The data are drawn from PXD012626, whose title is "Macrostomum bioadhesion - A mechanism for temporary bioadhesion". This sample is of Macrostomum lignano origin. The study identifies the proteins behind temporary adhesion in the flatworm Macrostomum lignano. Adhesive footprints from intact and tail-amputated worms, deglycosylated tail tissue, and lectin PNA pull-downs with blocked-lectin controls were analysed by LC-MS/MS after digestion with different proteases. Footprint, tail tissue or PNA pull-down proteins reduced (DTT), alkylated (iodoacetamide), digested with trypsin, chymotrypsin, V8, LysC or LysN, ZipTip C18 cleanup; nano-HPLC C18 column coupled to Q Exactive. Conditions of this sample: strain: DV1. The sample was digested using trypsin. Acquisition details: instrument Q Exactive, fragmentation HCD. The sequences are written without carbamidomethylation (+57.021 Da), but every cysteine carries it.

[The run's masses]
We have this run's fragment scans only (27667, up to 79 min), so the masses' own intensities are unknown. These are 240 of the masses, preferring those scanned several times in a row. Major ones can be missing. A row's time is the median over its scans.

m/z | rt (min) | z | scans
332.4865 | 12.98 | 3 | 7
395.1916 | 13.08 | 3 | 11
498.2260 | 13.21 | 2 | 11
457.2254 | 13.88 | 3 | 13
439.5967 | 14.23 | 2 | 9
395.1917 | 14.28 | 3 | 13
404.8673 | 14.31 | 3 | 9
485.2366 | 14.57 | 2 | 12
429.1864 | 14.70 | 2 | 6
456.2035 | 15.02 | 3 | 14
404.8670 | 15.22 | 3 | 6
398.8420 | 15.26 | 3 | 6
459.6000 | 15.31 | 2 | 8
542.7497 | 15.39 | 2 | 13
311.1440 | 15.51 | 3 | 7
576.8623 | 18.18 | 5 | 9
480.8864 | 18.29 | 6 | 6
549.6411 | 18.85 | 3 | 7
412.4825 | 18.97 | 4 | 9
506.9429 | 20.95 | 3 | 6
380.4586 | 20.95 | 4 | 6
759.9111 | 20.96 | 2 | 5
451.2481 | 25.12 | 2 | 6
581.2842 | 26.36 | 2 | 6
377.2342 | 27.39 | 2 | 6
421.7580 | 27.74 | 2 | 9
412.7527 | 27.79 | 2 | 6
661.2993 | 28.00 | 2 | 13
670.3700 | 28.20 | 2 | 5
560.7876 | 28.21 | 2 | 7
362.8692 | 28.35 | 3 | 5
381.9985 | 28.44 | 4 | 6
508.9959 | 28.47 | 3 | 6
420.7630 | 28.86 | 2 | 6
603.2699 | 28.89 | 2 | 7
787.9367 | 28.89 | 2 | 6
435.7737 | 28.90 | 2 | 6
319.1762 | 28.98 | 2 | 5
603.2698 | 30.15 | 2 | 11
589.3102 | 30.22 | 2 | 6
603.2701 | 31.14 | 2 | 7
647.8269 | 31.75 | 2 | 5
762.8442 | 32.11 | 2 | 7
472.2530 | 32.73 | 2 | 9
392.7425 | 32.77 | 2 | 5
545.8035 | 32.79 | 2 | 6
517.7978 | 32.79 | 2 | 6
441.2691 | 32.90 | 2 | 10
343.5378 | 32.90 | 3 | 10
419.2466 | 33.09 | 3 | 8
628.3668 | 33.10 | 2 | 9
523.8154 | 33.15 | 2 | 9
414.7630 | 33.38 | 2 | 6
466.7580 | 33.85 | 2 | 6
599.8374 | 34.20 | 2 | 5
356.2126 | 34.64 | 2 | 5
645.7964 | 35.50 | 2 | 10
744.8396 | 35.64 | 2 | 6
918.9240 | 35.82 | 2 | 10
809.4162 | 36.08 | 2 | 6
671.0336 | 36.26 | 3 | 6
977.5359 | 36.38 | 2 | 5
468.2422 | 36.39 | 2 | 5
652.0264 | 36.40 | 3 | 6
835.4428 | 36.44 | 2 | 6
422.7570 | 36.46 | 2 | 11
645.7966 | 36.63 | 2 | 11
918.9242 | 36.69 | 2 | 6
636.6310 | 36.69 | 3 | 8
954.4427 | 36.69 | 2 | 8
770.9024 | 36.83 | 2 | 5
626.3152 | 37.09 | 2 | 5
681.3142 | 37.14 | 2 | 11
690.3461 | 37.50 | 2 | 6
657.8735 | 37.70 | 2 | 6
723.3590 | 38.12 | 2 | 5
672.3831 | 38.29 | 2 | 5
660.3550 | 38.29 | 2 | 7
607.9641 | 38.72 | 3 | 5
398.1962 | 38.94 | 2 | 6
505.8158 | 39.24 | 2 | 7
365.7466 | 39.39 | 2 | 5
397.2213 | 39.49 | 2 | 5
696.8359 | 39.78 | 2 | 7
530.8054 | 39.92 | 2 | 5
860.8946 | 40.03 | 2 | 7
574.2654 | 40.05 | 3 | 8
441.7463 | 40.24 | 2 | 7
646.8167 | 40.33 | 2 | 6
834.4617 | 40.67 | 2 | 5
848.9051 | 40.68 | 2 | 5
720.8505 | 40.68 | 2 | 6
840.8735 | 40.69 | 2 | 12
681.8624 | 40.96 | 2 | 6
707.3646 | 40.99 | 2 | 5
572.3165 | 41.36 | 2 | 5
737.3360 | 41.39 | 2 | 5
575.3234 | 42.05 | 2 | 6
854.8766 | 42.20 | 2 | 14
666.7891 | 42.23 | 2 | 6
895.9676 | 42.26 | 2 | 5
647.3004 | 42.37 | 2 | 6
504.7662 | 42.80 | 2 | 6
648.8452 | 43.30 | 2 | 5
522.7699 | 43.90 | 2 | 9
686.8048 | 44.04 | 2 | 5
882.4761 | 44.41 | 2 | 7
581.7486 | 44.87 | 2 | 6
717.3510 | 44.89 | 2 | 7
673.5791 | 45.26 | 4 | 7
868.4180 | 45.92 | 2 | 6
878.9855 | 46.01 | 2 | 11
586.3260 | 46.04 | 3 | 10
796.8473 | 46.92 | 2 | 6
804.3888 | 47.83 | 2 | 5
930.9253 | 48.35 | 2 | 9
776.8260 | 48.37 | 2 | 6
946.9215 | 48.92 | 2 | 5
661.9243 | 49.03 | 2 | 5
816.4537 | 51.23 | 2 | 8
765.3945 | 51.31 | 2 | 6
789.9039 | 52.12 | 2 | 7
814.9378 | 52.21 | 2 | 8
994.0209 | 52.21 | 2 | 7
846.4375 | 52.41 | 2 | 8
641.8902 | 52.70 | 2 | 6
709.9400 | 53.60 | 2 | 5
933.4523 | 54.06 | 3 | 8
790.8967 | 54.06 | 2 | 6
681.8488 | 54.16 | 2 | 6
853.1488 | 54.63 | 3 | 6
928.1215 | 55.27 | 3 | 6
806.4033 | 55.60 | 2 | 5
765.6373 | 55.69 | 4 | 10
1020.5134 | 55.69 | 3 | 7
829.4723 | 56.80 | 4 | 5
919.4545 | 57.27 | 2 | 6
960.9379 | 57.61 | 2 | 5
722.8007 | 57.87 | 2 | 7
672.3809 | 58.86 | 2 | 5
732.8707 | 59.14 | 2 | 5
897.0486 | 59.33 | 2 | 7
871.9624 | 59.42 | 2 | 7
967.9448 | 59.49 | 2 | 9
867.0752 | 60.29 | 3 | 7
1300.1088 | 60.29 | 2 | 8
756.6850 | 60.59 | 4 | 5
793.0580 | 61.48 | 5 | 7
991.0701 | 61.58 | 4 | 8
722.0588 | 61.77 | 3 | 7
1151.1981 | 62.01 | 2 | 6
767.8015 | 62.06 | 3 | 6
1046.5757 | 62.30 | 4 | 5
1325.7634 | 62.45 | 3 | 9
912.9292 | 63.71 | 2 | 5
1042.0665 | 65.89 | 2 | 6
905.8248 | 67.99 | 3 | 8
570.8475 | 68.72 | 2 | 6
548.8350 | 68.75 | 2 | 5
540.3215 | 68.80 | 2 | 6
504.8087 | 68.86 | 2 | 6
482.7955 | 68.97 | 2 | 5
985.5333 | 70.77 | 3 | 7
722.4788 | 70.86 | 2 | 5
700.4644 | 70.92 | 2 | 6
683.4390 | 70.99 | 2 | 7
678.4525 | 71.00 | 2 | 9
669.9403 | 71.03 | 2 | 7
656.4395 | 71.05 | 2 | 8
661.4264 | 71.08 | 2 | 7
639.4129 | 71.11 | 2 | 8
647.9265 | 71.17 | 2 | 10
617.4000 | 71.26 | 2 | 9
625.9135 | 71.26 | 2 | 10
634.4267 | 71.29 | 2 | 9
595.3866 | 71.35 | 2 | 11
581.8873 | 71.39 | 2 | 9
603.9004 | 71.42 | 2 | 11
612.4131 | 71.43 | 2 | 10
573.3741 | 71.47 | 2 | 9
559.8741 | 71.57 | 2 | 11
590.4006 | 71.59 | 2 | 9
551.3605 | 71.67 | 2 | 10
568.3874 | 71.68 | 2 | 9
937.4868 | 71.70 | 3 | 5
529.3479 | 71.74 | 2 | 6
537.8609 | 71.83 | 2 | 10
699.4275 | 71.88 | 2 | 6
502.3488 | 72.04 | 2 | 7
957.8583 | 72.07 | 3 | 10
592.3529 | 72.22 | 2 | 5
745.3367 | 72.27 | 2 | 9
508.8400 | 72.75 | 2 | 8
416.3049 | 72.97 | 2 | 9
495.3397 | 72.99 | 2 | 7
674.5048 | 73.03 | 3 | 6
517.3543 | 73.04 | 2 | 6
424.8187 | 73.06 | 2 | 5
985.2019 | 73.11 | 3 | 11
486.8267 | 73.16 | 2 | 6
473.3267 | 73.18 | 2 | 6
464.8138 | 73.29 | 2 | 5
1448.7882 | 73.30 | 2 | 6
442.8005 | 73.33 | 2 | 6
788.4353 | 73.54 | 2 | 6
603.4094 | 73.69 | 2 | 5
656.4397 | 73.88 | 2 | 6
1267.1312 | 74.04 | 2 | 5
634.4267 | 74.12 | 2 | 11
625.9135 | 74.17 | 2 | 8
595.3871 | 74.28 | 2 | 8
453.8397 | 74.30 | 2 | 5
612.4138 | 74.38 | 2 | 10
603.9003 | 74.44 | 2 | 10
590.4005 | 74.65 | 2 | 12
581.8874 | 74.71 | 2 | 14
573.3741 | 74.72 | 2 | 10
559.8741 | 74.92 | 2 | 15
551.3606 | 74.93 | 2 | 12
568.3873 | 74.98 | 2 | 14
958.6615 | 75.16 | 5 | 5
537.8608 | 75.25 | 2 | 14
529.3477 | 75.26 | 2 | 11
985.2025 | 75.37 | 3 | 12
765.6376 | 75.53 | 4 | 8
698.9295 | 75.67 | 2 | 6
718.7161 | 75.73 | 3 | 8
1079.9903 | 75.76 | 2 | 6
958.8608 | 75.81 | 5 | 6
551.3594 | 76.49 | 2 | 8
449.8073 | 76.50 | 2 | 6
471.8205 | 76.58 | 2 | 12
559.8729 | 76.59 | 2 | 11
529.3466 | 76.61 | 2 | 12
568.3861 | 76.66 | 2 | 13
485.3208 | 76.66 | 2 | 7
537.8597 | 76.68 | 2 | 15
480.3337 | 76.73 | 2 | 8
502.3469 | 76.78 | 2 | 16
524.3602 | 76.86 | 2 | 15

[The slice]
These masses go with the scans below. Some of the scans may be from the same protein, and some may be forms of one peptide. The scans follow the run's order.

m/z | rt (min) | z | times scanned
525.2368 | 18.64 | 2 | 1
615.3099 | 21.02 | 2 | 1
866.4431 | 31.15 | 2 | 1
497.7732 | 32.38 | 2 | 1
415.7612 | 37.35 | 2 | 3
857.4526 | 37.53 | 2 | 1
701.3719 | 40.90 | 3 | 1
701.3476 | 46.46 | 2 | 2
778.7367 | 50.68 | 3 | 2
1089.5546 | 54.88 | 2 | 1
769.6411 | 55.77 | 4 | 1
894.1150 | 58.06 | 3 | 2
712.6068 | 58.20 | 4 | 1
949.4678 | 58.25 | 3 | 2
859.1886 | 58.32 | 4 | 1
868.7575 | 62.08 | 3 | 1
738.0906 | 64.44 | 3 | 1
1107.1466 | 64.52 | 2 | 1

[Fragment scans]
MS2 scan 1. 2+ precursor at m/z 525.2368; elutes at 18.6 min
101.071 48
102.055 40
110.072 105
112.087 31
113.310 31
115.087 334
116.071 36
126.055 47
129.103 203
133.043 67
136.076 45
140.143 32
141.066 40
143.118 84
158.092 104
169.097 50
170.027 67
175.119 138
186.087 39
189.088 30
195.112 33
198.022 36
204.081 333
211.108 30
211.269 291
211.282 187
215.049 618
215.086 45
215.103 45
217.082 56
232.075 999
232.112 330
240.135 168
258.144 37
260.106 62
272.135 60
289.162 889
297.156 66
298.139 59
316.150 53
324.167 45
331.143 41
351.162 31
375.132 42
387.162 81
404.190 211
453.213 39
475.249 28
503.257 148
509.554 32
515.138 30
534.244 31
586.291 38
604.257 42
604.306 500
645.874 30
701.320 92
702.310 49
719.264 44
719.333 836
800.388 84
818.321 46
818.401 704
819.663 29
Fragment annotation:
175.119 → y1 +R
289.162 → y3 +GG
404.190 → y4 +D
503.257 → y5 +V
604.306 → y6 +T
719.333 → y7 +D
818.401 → y8 +V
232.075 → b2 +AC
331.143 → b3 +V
158.092 → y1-NH3
272.135 → y3-NH3
387.162 → y4-NH3
586.291 → y6-H2O
701.320 → y7-H2O
702.310 → y7-NH3
351.162 → y7-H2O++
800.388 → y8-H2O
204.081 → a2
189.088 → int DT-CO
215.103 → int VD
217.082 → int DT
232.112 → int CV-CO
260.106 → int CV
298.139 → int VDT-H2O
316.150 → int VDT
375.132 → int CVD
112.087 → R-NH3 immonium
133.043 → C(cam) immonium
Top candidate: ACVDTVDGGR 99%
From: isocitrate dehydrogenase (NADP(+)) (A0A1I8IEN0)

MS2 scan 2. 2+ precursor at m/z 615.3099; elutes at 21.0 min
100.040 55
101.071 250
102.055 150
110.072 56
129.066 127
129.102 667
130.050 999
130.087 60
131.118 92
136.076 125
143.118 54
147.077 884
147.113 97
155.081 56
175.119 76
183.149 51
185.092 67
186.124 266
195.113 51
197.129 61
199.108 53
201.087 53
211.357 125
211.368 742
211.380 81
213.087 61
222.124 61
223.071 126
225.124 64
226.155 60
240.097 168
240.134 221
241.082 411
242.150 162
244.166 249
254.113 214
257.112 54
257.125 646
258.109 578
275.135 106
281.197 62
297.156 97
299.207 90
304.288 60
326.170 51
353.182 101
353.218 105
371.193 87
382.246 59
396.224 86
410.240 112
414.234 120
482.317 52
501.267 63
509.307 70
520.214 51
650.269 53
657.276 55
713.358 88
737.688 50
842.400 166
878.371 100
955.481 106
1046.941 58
Fragment annotation:
147.077 → y1 +Q
275.135 → y2 +Q
186.124 → b2 +GK
299.207 → b3 +L
414.234 → b4 +D
713.358 → b7 +GNQ
842.400 → b8 +E
955.481 → b9 +L
129.066 → y1-H2O
130.050 → y1-NH3
257.125 → y2-H2O
258.109 → y2-NH3
371.193 → y3-NH3
281.197 → b3-H2O
396.224 → b4-H2O
101.071 → Q immonium
102.055 → E immonium
Top candidate: GKLDGNQELQQ 99%
From: isocitrate dehydrogenase (NADP(+)) (A0A1I8IEN0)

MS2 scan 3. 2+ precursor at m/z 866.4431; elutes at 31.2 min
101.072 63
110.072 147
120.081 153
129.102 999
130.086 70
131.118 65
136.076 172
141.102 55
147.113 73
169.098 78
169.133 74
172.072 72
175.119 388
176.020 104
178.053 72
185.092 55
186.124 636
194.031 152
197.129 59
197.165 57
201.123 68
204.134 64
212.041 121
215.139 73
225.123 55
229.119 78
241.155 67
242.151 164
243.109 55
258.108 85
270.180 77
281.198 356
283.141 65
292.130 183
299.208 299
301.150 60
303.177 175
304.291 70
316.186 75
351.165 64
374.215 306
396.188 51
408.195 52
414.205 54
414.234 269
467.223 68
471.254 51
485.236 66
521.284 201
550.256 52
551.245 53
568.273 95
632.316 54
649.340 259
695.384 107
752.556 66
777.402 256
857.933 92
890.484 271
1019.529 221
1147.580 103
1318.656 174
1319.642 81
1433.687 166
Against scan 2, this peptide measures about 502.27 Da heavier. Recurring here: that scan's b2, b3 and b4. Shifted by that mass: scan 2's y1 to 649.340 (y5 here), y2 to 777.402 (y6 here).
Fragment annotation:
175.119 → y1 +R
303.177 → y2 +Q
374.215 → y3 +A
521.284 → y4 +F
649.340 → y5 +Q
777.402 → y6 +Q
890.484 → y7 +L
1019.529 → y8 +E
1147.580 → y9 +Q
1318.656 → y11 +GN
1433.687 → y12 +D
186.124 → b2 +GK
299.208 → b3 +L
414.234 → b4 +D
471.254 → b5 +G
632.316 → y5-NH3
169.098 → b2-NH3
281.198 → b3-H2O
568.273 → b6-NH3
857.933 → parent-NH3++
172.072 → int GN
201.123 → int LD-CO
229.119 → int LD
242.151 → int LQ
243.109 → int NQ
258.108 → int QE
485.236 → int NQEL
101.072 → Q immonium
120.081 → F immonium
Top candidate: GKLDGNQELQQFAQR 99%
From: isocitrate dehydrogenase (NADP(+)) (A0A1I8IEN0)

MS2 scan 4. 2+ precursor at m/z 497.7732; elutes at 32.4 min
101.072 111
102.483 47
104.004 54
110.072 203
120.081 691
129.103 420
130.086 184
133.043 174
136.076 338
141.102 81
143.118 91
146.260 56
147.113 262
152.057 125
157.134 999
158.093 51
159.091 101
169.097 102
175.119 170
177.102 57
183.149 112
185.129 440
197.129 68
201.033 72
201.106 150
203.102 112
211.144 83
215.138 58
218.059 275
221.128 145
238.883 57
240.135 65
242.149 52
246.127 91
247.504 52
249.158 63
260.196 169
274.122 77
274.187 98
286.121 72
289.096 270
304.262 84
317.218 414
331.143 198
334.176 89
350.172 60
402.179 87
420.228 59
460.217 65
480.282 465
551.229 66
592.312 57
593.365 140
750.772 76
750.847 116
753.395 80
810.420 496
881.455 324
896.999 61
Fragment annotation:
147.113 → y1 +K
260.196 → y2 +L
317.218 → y3 +G
480.282 → y4 +Y
593.365 → y5 +I
753.395 → y6 +C
810.420 → y7 +G
881.455 → y8 +A
185.129 → b2 +LA
242.149 → b3 +G
402.179 → b4 +C
129.103 → y1-H2O
130.086 → y1-NH3
157.134 → a2
218.059 → int GC
246.127 → int CI-CO
274.122 → int CI
289.096 → int AGC
331.143 → int GCI
334.176 → int IYG
133.043 → C(cam) immonium
136.076 → Y immonium
Top candidate: LAGCIYGLK 99%
From: isocitrate dehydrogenase (NADP(+)) (A0A1I8IEN0)

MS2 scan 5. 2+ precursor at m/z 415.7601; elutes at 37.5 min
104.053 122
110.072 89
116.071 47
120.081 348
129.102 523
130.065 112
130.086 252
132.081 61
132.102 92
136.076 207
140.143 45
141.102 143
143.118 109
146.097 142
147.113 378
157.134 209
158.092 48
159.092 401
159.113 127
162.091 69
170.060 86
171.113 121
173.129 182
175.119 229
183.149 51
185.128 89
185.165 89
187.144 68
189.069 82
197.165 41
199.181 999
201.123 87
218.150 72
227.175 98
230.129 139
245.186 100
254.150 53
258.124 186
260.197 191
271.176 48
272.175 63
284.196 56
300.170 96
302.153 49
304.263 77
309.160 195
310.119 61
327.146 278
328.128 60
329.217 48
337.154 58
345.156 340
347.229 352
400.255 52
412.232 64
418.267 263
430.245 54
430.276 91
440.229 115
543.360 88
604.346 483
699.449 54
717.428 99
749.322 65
Fragment annotation:
147.113 → y1 +K
260.197 → y2 +I
347.229 → y3 +S
418.267 → y4 +A
604.346 → y5 +W
717.428 → y6 +I
227.175 → b2 +II
129.102 → y1-H2O
130.086 → y1-NH3
329.217 → y3-H2O
400.255 → y4-H2O
201.123 → y4-NH3++
199.181 → a2
327.146 → int WAS-H2O
345.156 → int WAS
159.092 → W immonium
Top candidate: IIWASIK 95%
From: isocitrate dehydrogenase (NADP(+)) (A0A1I8IEN0)

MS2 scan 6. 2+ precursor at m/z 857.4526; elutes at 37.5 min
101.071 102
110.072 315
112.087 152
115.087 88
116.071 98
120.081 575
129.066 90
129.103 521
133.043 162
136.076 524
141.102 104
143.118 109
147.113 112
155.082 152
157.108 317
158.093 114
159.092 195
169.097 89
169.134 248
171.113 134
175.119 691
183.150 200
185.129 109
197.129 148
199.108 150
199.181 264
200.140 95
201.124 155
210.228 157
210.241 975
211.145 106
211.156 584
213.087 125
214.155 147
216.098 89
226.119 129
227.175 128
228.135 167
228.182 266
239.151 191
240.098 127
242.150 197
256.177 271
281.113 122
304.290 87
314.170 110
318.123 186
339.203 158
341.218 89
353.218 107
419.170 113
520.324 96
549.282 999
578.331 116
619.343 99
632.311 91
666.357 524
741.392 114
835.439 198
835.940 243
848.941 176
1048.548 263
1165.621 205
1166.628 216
Fragment annotation:
175.119 → y1 +R
549.282 → y4 +LTC
1048.548 → y9
256.177 → b2 +RV
666.357 → b6
1165.621 → b11
157.108 → y1-H2O
158.093 → y1-NH3
318.123 → y2-NH3
419.170 → y3-NH3
239.151 → b2-NH3
835.439 → b8-NH3
228.182 → a2
848.941 → parent-NH3++
314.170 → int VVD
112.087 → R-NH3 immonium
133.043 → C(cam) immonium
1166.628 → b11 iso1
Top candidate: RVPTPDVSVVDLTCR 70%
From: glyceraldehyde-3-phosphate dehydrogenase (phosphorylating) (A0A1I8I4Y4), if the peptide is right

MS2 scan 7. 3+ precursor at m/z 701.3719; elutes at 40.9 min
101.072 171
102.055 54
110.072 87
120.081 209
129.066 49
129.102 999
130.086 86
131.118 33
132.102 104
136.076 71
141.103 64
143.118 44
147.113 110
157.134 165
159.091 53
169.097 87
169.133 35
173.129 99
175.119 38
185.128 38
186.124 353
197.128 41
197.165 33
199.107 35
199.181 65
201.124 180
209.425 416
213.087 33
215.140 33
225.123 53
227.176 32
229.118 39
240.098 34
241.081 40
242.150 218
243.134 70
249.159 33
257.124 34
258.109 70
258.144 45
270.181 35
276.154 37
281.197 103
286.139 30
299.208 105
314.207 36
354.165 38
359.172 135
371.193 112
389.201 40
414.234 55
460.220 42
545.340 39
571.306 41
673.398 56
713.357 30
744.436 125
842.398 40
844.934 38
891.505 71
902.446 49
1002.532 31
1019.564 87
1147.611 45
Against scan 3, this peptide measures about 370.22 Da heavier. The peaks in common include scan 3's b2, b3 and b4. Moved by the same mass: that scan's y1 to 545.340 (y4 here), y2 to 673.398 (y5 here), y3 to 744.436 (y6 here), y4 to 891.505 (y7 here), y5 to 1019.564 (y8 here).
Fragment annotation:
147.113 → y1 +K
276.154 → y2 +E
545.340 → y4 +RL
673.398 → y5 +Q
744.436 → y6 +A
891.505 → y7 +F
1019.564 → y8 +Q
1147.611 → y9 +Q
844.934 → y14++
902.446 → y15++ +D
186.124 → b2 +GK
299.208 → b3 +L
414.234 → b4 +D
713.357 → b7 +GNQ
842.398 → b8 +E
129.102 → y1-H2O
130.086 → y1-NH3
258.144 → y2-H2O
1002.532 → y8-NH3
169.097 → b2-NH3
281.197 → b3-H2O
141.103 → b3-H2O++
199.107 → b4-NH3++
286.139 → int LDG
371.193 → int QEL
101.072 → Q immonium
102.055 → E immonium
120.081 → F immonium
Top candidate: GKLDGNQELQQFAQRLEK 99%
From: isocitrate dehydrogenase (NADP(+)) (A0A1I8IEN0)

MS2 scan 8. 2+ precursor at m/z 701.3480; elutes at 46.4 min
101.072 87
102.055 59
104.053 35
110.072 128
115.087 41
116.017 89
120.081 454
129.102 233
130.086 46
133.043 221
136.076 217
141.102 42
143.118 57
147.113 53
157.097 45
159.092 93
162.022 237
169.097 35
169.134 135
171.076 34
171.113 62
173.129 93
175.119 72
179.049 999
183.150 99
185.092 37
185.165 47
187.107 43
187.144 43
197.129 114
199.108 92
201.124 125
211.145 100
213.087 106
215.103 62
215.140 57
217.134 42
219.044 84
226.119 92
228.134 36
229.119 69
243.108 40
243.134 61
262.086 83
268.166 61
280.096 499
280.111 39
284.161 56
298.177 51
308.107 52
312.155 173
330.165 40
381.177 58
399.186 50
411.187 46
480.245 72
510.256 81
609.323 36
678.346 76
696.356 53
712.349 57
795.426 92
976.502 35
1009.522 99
Fragment annotation:
179.049 → y1 +C
280.096 → y2 +T
197.129 → b2 +VP
298.177 → b3 +T
510.256 → b5 +PD
609.323 → b6 +V
696.356 → b7 +S
795.426 → b8 +V
1009.522 → b10 +VD
262.086 → y2-H2O
678.346 → b7-H2O
169.134 → a2
312.155 → int PDV
330.165 → int DLT
399.186 → int PDVS
411.187 → int PTPD
133.043 → C(cam) immonium
Top candidate: VPTPDVSVVDLTC 99%
From: glyceraldehyde-3-phosphate dehydrogenase (phosphorylating) (A0A1I8I4Y4)

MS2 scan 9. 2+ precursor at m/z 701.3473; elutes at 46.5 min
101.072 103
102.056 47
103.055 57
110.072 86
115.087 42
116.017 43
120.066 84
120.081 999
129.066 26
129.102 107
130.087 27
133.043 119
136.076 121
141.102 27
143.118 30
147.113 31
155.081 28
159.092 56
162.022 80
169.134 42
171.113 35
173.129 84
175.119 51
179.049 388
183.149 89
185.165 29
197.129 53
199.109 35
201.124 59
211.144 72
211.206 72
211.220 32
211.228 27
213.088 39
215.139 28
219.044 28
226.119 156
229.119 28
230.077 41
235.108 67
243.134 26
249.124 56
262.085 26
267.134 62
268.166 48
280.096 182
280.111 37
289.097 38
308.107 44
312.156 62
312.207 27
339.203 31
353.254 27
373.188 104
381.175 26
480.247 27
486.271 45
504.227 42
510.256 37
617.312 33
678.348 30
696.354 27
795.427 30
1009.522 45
Same precursor as scan 8 and at about the same time. The peaks in common include scan 8's b2, b5, b7, b8, b10, y1 and y2.
Fragment annotation:
179.049 → y1 +C
280.096 → y2 +T
197.129 → b2 +VP
510.256 → b5 +TPD
696.354 → b7 +VS
795.427 → b8 +V
1009.522 → b10 +VD
262.085 → y2-H2O
678.348 → b7-H2O
169.134 → a2
133.043 → C(cam) immonium
Top candidate: VPTPDVSVVDLTC 99%
From: glyceraldehyde-3-phosphate dehydrogenase (phosphorylating) (A0A1I8I4Y4)

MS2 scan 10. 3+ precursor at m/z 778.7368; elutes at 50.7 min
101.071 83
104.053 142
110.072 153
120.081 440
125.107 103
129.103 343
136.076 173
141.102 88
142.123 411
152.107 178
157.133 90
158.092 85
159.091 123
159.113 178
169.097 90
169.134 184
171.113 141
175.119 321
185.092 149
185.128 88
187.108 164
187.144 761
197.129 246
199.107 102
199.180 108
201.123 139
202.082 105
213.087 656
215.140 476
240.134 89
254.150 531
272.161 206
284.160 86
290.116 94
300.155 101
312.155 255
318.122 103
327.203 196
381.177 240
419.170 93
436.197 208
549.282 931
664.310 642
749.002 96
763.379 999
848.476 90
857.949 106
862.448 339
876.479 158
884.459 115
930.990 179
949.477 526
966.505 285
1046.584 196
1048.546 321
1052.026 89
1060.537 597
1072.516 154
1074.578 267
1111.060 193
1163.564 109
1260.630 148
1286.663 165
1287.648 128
Fragment annotation:
175.119 → y1 +R
436.197 → y3 +TC
549.282 → y4 +L
664.310 → y5 +D
763.379 → y6 +V
862.448 → y7 +V
949.477 → y8 +S
1048.546 → y9 +V
1163.564 → y10 +D
1260.630 → y11 +P
930.990 → y16++
966.505 → y17++ +A
1060.537 → y19++ +GM
1111.060 → y20++ +T
215.140 → b2 +LT
272.161 → b3 +G
876.479 → b8
1074.578 → b10 +PT
1286.663 → b12 +PD
158.092 → y1-NH3
318.122 → y2-NH3
419.170 → y3-NH3
1052.026 → y19-NH3++
197.129 → b2-H2O
254.150 → b3-H2O
884.459 → b17-H2O++
187.144 → a2
1046.584 → a10
159.113 → int VS-CO
169.097 → int VS-H2O
171.113 → int PT-CO
185.092 → int PD-CO
187.108 → int VS
199.107 → int PT
213.087 → int PD
290.116 → int TGM
312.155 → int PDV
104.053 → M immonium
120.081 → F immonium
Top candidate: LTGMAFRVPTPDVSVVDLTCR 99%
From: glyceraldehyde-3-phosphate dehydrogenase (phosphorylating) (A0A1I8I4Y4)

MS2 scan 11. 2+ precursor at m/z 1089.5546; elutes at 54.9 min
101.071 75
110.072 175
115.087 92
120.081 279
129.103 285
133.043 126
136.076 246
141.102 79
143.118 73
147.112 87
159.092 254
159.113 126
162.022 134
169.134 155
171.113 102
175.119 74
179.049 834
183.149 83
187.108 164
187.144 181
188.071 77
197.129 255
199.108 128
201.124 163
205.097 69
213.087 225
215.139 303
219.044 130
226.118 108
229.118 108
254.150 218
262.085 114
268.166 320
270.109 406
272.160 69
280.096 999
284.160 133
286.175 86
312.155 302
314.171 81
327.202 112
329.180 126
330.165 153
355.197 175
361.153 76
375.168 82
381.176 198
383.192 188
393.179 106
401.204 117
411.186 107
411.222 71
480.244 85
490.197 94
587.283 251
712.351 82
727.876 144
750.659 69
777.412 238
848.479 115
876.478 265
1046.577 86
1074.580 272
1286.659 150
Against scan 10, this peptide measures about 156.09 Da lighter. The peaks in common include scan 10's b2, b3, b8, b10 and b12. Moved by the same mass: that scan's y3 to 280.096 (y2 here), y4 to 393.179 (y3 here).
Fragment annotation:
179.049 → y1 +C
280.096 → y2 +T
393.179 → y3 +L
215.139 → b2 +LT
272.160 → b3 +G
777.412 → b7
876.478 → b8 +V
1074.580 → b10 +PT
1286.659 → b12 +PD
262.085 → y2-H2O
375.168 → y3-H2O
490.197 → y4-H2O
197.129 → b2-H2O
254.150 → b3-H2O
727.876 → b14-H2O++
187.144 → a2
848.479 → a8
1046.577 → a10
159.113 → int VS-CO
171.113 → int PT-CO
187.108 → int VS
199.108 → int PT
201.124 → int DL-CO
213.087 → int PD
229.118 → int DL
268.166 → int VSV-H2O
286.175 → int VSV
312.155 → int PDV
314.171 → int VVD
330.165 → int DLT
361.153 → int TGMA
401.204 → int DVSV
411.186 → int PTPD
120.081 → F immonium
133.043 → C(cam) immonium
Top candidate: LTGMAFRVPTPDVSVVDLTC 90%
From: glyceraldehyde-3-phosphate dehydrogenase (phosphorylating) (A0A1I8I4Y4)

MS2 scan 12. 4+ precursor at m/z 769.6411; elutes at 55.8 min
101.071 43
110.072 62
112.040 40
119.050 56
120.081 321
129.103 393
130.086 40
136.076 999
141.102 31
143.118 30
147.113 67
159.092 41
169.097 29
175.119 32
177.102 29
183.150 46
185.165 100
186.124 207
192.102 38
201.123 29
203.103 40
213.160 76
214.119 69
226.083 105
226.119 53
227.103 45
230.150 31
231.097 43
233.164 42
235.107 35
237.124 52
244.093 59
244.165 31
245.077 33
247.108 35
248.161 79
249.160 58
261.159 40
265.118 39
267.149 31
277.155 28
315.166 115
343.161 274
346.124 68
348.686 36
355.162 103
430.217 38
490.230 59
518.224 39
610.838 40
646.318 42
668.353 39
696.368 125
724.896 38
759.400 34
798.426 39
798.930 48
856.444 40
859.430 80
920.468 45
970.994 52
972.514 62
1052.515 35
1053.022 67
Fragment annotation:
147.113 → y1 +K
248.161 → y2 +T
610.838 → y10++
668.353 → y11++ +D
724.896 → y12++ +L
798.426 → y13++ +F
920.468 → y15++ +ED
970.994 → y16++ +T
1052.515 → y17++ +Y
214.119 → b2 +NV
696.368 → b6
348.686 → b6++
859.430 → b7 +Y
430.217 → b7++
972.514 → b8 +L
129.103 → y1-H2O
130.086 → y1-NH3
230.150 → y2-H2O
186.124 → a2
203.103 → int TE-CO
227.103 → int PE
231.097 → int TE
233.164 → int FL-CO
237.124 → int YT-CO
244.093 → int DQ
245.077 → int ED
247.108 → int YT-H2O
249.160 → int YL-CO
261.159 → int FL
265.118 → int YT
277.155 → int YL
346.124 → int TED
355.162 → int PEQ
518.224 → int PEQY
101.071 → Q immonium
120.081 → F immonium
136.076 → Y immonium
798.930 → y13++ iso1
1053.022 → y17++ iso1
Top candidate: NVKPEQYLYTEDFLDAIRDQFNKTK 99%
From: isocitrate dehydrogenase (NADP(+)) (A0A1I8IEN0)

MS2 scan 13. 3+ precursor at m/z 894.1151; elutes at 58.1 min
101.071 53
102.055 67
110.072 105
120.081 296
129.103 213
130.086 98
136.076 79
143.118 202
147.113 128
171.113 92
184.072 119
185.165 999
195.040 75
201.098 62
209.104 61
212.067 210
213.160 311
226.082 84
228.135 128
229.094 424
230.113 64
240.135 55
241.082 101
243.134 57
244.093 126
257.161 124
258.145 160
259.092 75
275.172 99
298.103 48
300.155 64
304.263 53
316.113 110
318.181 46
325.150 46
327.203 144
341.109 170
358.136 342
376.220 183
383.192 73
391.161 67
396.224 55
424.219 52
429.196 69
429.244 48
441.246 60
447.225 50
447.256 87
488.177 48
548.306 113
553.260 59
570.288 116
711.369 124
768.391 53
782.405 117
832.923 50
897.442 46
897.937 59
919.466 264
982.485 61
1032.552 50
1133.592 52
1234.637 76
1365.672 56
Fragment annotation:
147.113 → y1 +K
275.172 → y2 +Q
376.220 → y3 +T
447.256 → y4 +A
548.306 → y5 +T
711.369 → y6 +Y
782.405 → y7 +A
919.466 → y8 +H
1032.552 → y9 +I
1133.592 → y10 +T
1234.637 → y11 +T
1365.672 → y12 +M
768.391 → y14++ +GL
832.923 → y15++ +E
897.442 → y16++ +E
982.485 → y18++ +GI
213.160 → b2 +VI
327.203 → b3 +N
441.246 → b4 +N
570.288 → b5 +E
129.103 → y1-H2O
130.086 → y1-NH3
257.161 → y2-H2O
258.145 → y2-NH3
429.244 → y4-H2O
383.192 → y7-NH3++
424.219 → b4-NH3
553.260 → b5-NH3
185.165 → a2
143.118 → int GI-CO
171.113 → int GI
201.098 → int NN-CO
209.104 → int HA
226.082 → int NE-H2O
228.135 → int IN
229.094 → int NN
230.113 → int TQ
241.082 → int EE-H2O
243.134 → int IE
244.093 → int NE
259.092 → int EE
298.103 → int EEG-H2O
300.155 → int GIE
316.113 → int EEG
318.181 → int FGI
358.136 → int NNE
391.161 → int NEF
429.196 → int GIEE
447.225 → int EFGI
101.071 → Q immonium
102.055 → E immonium
110.072 → H immonium
120.081 → F immonium
136.076 → Y immonium
897.937 → y16++ iso1
Top candidate: VINNEFGIEEGLMTTIHAYTATQK 99%
From: glyceraldehyde-3-phosphate dehydrogenase (phosphorylating) (A0A1I8I4Y4)

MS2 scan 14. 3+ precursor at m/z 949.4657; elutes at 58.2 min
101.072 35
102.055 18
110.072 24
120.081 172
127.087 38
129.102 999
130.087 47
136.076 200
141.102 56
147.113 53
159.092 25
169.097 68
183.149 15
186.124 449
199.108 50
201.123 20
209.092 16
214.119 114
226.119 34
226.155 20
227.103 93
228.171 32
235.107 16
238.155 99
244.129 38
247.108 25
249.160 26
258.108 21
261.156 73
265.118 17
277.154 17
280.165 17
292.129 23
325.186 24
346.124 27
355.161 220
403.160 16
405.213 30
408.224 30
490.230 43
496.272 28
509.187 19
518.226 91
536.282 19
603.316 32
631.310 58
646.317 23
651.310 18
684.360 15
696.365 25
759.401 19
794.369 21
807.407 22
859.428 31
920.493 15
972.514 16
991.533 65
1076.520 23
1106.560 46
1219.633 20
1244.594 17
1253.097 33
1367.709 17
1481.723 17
Compared with scan 12, this peptide measures about 229.16 Da lighter. Shared peaks include that scan's b2, b6, b7, b8 and y1.
Fragment annotation:
147.113 → y1 +K
261.156 → y2 +N
408.224 → y3 +F
536.282 → y4 +Q
651.310 → y5 +D
807.407 → y6 +R
920.493 → y7 +I
991.533 → y8 +A
496.272 → y8++
1106.560 → y9 +D
1219.633 → y10 +L
1481.723 → y12 +DF
1253.097 → y20++
214.119 → b2 +NV
696.365 → b6
859.428 → b7 +Y
972.514 → b8 +L
129.102 → y1-H2O
130.087 → y1-NH3
244.129 → y2-NH3
1244.594 → y20-NH3++
325.186 → b3-NH3
186.124 → a2
346.124 → int TED
355.161 → int PEQ
405.213 → int QYL
509.187 → int YTED
518.226 → int PEQY
631.310 → int PEQYL
794.369 → int PEQYLY
101.072 → Q immonium
102.055 → E immonium
120.081 → F immonium
136.076 → Y immonium
Top candidate: NVKPEQYLYTEDFLDAIRDQFNK 90%
From: isocitrate dehydrogenase (NADP(+)) (A0A1I8IEN0)

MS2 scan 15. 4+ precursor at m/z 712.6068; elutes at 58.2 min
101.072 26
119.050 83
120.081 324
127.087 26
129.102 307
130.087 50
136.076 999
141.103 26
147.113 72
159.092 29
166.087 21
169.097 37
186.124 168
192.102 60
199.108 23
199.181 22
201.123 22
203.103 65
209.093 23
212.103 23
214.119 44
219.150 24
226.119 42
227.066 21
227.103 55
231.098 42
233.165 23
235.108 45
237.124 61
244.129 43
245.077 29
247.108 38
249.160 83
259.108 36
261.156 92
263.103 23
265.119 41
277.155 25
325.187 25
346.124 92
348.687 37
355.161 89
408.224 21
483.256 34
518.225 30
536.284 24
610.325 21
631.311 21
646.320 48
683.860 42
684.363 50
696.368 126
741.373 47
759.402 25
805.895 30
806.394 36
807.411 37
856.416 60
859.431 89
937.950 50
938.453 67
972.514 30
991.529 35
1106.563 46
Fragment annotation:
147.113 → y1 +K
261.156 → y2 +N
408.224 → y3 +F
536.284 → y4 +Q
807.411 → y6 +RD
991.529 → y8 +AI
1106.563 → y9 +D
610.325 → y10++ +L
683.860 → y11++ +F
741.373 → y12++ +D
805.895 → y13++ +E
856.416 → y14++ +T
937.950 → y15++ +Y
214.119 → b2 +NV
696.368 → b6
348.687 → b6++
859.431 → b7 +Y
972.514 → b8 +L
129.102 → y1-H2O
130.087 → y1-NH3
244.129 → y2-NH3
325.187 → b3-NH3
186.124 → a2
199.108 → int PE-CO
203.103 → int TE-CO
209.093 → int PE-H2O
227.066 → int ED-H2O
227.103 → int PE
231.098 → int TE
235.108 → int DF-CO
237.124 → int YT-CO
245.077 → int ED
247.108 → int YT-H2O
249.160 → int YL-CO
263.103 → int DF
265.119 → int YT
277.155 → int YL
346.124 → int TED
355.161 → int PEQ
483.256 → int KPEQ
518.225 → int PEQY
631.311 → int PEQYL
101.072 → Q immonium
120.081 → F immonium
136.076 → Y immonium
684.363 → y11++ iso1
806.394 → y13++ iso1
938.453 → y15++ iso1
Top candidate: NVKPEQYLYTEDFLDAIRDQFNK via the M+1 peak 99%
From: isocitrate dehydrogenase (NADP(+)) (A0A1I8IEN0)

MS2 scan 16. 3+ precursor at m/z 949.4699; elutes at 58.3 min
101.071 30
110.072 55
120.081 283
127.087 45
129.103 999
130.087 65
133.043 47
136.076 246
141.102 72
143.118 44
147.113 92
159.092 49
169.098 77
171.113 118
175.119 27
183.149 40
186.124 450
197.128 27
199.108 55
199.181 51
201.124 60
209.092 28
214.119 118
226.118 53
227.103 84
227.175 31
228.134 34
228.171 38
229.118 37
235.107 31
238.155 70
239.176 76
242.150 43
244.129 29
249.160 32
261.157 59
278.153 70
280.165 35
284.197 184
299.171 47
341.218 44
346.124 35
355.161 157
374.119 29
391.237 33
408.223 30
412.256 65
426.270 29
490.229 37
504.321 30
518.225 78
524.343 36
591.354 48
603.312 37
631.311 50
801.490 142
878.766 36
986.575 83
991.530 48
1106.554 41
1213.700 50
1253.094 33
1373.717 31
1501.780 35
The same precursor as scan 14 and at about the same time. Recurring here: scan 14's b2, y1, y2, y3, y8, y9 and y20++.
Fragment annotation:
147.113 → y1 +K
261.157 → y2 +N
408.223 → y3 +F
991.530 → y8
1106.554 → y9 +D
1253.094 → y20++
214.119 → b2 +NV
129.103 → y1-H2O
130.087 → y1-NH3
244.129 → y2-NH3
186.124 → a2
346.124 → int TED
355.161 → int PEQ
518.225 → int PEQY
631.311 → int PEQYL
101.071 → Q immonium
120.081 → F immonium
136.076 → Y immonium
Top candidate: NVKPEQYLYTEDFLDAIRDQFNK 90%
From: isocitrate dehydrogenase (NADP(+)) (A0A1I8IEN0)
Probable co-eluting peptide: VAILGACGGLGQPLSLIMK [z=2] - b2 171.113, y2 278.153, b3 284.197, y3 391.237, y4 504.321, y5 591.354, y7 801.490, y12 1213.700, y13 1373.717, y15 1501.780

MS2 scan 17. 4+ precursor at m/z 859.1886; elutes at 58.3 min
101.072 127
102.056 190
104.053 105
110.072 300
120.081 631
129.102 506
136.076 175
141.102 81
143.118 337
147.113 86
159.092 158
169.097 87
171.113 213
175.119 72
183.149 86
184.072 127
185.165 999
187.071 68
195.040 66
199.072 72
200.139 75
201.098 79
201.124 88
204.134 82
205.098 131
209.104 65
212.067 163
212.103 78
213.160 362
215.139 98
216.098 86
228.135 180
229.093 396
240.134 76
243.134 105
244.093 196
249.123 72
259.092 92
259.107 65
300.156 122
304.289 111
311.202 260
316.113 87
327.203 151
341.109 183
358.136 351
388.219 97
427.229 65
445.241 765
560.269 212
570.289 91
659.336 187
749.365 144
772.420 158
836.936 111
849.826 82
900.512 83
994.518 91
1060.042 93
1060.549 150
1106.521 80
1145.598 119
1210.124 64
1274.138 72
Relative to scan 13, the neutral mass is about 753.40 Da heavier. Recurring here: that scan's b2, b3, b5 and y1. Shifted by that mass, divided by the ion's charge: scan 13's y16++ to 1274.138 (y24++ here).
Fragment annotation:
147.113 → y1 +K
204.134 → y2 +G
388.219 → y4 +PS
445.241 → y5 +G
560.269 → y6 +D
659.336 → y7 +V
772.420 → y8 +I
900.512 → y9 +K
836.936 → y16++
994.518 → y19++ +TTI
1060.042 → y20++ +M
1274.138 → y24++
213.160 → b2 +VI
327.203 → b3 +N
570.289 → b5 +NE
129.102 → y1-H2O
427.229 → y5-H2O
185.165 → a2
143.118 → int GI-CO
171.113 → int GI
187.071 → int EG
200.139 → int IN-CO
201.098 → int NN-CO
205.098 → int FG
209.104 → int HA
215.139 → int TI
216.098 → int NE-CO
228.135 → int IN
229.093 → int NN
243.134 → int IE
244.093 → int NE
259.092 → int EE
300.156 → int GIE
316.113 → int EEG
358.136 → int NNE
101.072 → Q immonium
102.056 → E immonium
104.053 → M immonium
110.072 → H immonium
120.081 → F immonium
136.076 → Y immonium
1060.549 → y20++ iso1
Top candidate: VINNEFGIEEGLMTTIHAYTATQKIVDGPSGK 90%
From: glyceraldehyde-3-phosphate dehydrogenase (phosphorylating) (A0A1I8I4Y4)

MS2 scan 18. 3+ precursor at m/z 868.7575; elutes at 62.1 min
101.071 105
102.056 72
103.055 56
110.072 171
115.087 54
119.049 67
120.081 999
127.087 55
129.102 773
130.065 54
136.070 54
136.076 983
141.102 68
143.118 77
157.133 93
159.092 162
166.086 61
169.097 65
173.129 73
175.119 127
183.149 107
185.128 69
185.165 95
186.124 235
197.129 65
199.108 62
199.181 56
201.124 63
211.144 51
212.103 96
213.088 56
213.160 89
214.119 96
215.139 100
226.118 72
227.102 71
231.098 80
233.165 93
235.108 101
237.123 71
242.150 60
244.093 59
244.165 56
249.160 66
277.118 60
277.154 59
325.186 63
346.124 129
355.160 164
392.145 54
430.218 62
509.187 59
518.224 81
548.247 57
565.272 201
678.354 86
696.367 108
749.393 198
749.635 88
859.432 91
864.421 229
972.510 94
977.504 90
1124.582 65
Against scan 14, the neutral mass is about 242.12 Da lighter. The peaks in common include that scan's b2, b6, b7 and b8. Shifted by that mass: scan 14's y6 to 565.272 (y4 here), y7 to 678.354 (y5 here), y8 to 749.393 (y6 here), y9 to 864.421 (y7 here), y10 to 977.504 (y8 here).
Fragment annotation:
166.086 → y1 +F
565.272 → y4 +RDQ
678.354 → y5 +I
749.393 → y6 +A
864.421 → y7 +D
977.504 → y8 +L
1124.582 → y9 +F
214.119 → b2 +NV
696.367 → b6
859.432 → b7 +Y
430.218 → b7++
972.510 → b8 +L
277.118 → y2-NH3
392.145 → y3-NH3
548.247 → y4-NH3
325.186 → b3-NH3
186.124 → a2
157.133 → int AI-CO
185.128 → int AI
199.108 → int PE-CO
213.088 → int TE-H2O
227.102 → int PE
231.098 → int TE
244.093 → int DQ
249.160 → int YL-CO
277.154 → int YL
346.124 → int TED
355.160 → int PEQ
509.187 → int YTED
518.224 → int PEQY
101.071 → Q immonium
102.056 → E immonium
120.081 → F immonium
136.076 → Y immonium
Top candidate: NVKPEQYLYTEDFLDAIRDQF 99%
From: isocitrate dehydrogenase (NADP(+)) (A0A1I8IEN0)

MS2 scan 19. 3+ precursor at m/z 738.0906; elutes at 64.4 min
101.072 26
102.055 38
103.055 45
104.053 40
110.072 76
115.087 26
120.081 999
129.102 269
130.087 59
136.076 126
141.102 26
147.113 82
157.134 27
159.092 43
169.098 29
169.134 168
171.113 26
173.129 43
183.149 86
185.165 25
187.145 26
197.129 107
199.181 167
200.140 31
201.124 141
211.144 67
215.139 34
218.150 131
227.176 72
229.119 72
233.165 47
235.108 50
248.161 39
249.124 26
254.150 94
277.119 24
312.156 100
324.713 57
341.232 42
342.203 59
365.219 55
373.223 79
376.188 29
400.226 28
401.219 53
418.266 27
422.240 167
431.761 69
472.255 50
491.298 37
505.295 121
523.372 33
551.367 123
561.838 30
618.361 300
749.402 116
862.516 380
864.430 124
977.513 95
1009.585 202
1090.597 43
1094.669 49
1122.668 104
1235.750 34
Fragment annotation:
147.113 → y1 +K
218.150 → y2 +A
365.219 → y3 +F
422.240 → y4 +G
618.361 → y6 +PV
749.402 → y7 +M
864.430 → y8 +D
977.513 → y9 +I
1090.597 → y10 +L
341.232 → b3 +LAR
551.367 → b5 +PL
324.713 → b6++ +P
862.516 → b8 +VD
431.761 → b8++
1009.585 → b9 +F
505.295 → b9++
1122.668 → b10 +L
561.838 → b10++
1235.750 → b11 +L
129.102 → y1-H2O
130.087 → y1-NH3
200.140 → y2-H2O
201.124 → y2-NH3
157.134 → a2
523.372 → a5
1094.669 → a10
169.134 → int PV-CO
183.149 → int PL-CO
197.129 → int PV
199.181 → int LL-CO
211.144 → int PL
227.176 → int LL
229.119 → int ID
254.150 → int PVG
312.156 → int PVD
342.203 → int LID
376.188 → int DFL
401.219 → int PVGF
472.255 → int PVGFA
104.053 → M immonium
120.081 → F immonium
Top candidate: LARPLPVDFLLIDMPVGFAK 99%
From: MPN domain-containing protein (A0A1I8JBK6)

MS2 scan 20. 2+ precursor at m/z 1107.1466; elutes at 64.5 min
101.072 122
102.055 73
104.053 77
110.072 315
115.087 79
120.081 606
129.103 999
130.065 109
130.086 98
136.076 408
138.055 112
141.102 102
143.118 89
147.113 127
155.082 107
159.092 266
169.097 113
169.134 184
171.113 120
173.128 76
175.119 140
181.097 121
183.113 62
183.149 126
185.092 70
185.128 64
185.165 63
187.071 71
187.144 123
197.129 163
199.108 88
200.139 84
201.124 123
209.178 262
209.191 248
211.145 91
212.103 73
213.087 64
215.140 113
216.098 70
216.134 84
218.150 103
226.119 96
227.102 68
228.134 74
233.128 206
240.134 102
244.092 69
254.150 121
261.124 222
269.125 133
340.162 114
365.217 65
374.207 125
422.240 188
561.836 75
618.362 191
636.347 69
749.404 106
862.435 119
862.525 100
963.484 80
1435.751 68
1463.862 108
Fragment annotation:
147.113 → y1 +K
218.150 → y2 +A
365.217 → y3 +F
422.240 → y4 +G
618.362 → y6 +PV
749.404 → y7 +M
185.128 → b2 +LA
561.836 → b10++
1463.862 → b13 +LID
129.103 → y1-H2O
130.086 → y1-NH3
200.139 → y2-H2O
201.124 → y2-NH3
254.150 → int PVG
104.053 → M immonium
120.081 → F immonium
Top candidate: LARPLPVDFLLIDMPVGFAK via the M+1 peak 90%
From: MPN domain-containing protein (A0A1I8JBK6)

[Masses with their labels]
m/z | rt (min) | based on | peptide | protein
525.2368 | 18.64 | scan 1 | ACVDTVDGGR | isocitrate dehydrogenase (NADP(+)) (A0A1I8IEN0)
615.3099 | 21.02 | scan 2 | GKLDGNQELQQ | isocitrate dehydrogenase (NADP(+)) (A0A1I8IEN0)
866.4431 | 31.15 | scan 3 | GKLDGNQELQQFAQR | isocitrate dehydrogenase (NADP(+)) (A0A1I8IEN0)
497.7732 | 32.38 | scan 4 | LAGCIYGLK | isocitrate dehydrogenase (NADP(+)) (A0A1I8IEN0)
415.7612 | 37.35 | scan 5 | IIWASIK | isocitrate dehydrogenase (NADP(+)) (A0A1I8IEN0)
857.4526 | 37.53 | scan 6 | RVPTPDVSVVDLTCR (uncertain) | glyceraldehyde-3-phosphate dehydrogenase (phosphorylating) (A0A1I8I4Y4), if the peptide is right
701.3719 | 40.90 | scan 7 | GKLDGNQELQQFAQRLEK | isocitrate dehydrogenase (NADP(+)) (A0A1I8IEN0)
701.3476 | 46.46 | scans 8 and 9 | VPTPDVSVVDLTC | glyceraldehyde-3-phosphate dehydrogenase (phosphorylating) (A0A1I8I4Y4)
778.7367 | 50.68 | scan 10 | LTGMAFRVPTPDVSVVDLTCR | glyceraldehyde-3-phosphate dehydrogenase (phosphorylating) (A0A1I8I4Y4)
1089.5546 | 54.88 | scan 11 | LTGMAFRVPTPDVSVVDLTC | glyceraldehyde-3-phosphate dehydrogenase (phosphorylating) (A0A1I8I4Y4)
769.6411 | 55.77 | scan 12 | NVKPEQYLYTEDFLDAIRDQFNKTK | isocitrate dehydrogenase (NADP(+)) (A0A1I8IEN0)
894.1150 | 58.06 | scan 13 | VINNEFGIEEGLMTTIHAYTATQK | glyceraldehyde-3-phosphate dehydrogenase (phosphorylating) (A0A1I8I4Y4)
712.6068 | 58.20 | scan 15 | NVKPEQYLYTEDFLDAIRDQFNK via the M+1 peak | isocitrate dehydrogenase (NADP(+)) (A0A1I8IEN0)
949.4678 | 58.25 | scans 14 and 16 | NVKPEQYLYTEDFLDAIRDQFNK | isocitrate dehydrogenase (NADP(+)) (A0A1I8IEN0)
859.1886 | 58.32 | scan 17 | VINNEFGIEEGLMTTIHAYTATQKIVDGPSGK | glyceraldehyde-3-phosphate dehydrogenase (phosphorylating) (A0A1I8I4Y4)
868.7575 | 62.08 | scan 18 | NVKPEQYLYTEDFLDAIRDQF | isocitrate dehydrogenase (NADP(+)) (A0A1I8IEN0)
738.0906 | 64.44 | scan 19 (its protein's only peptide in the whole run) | LARPLPVDFLLIDMPVGFAK | MPN domain-containing protein (A0A1I8JBK6) (rests on one peptide)
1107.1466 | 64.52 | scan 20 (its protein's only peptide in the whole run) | LARPLPVDFLLIDMPVGFAK via the M+1 peak | MPN domain-containing protein (A0A1I8JBK6) (rests on one peptide)

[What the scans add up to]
- Scans 1, 2, 3, 4, 5, 7, 12, 14, 15, 16 and 18: 9 peptides of isocitrate dehydrogenase (NADP(+)) (A0A1I8IEN0). These scans cover residues 128-134, 451-478 and 483-516 of its 832 residues.
- Scans 8, 9, 10, 11, 13 and 17: 5 peptides of glyceraldehyde-3-phosphate dehydrogenase (phosphorylating) (A0A1I8I4Y4). These scans cover residues 390-421 and 455-475 of its 563 residues. Scan 6 may belong here too.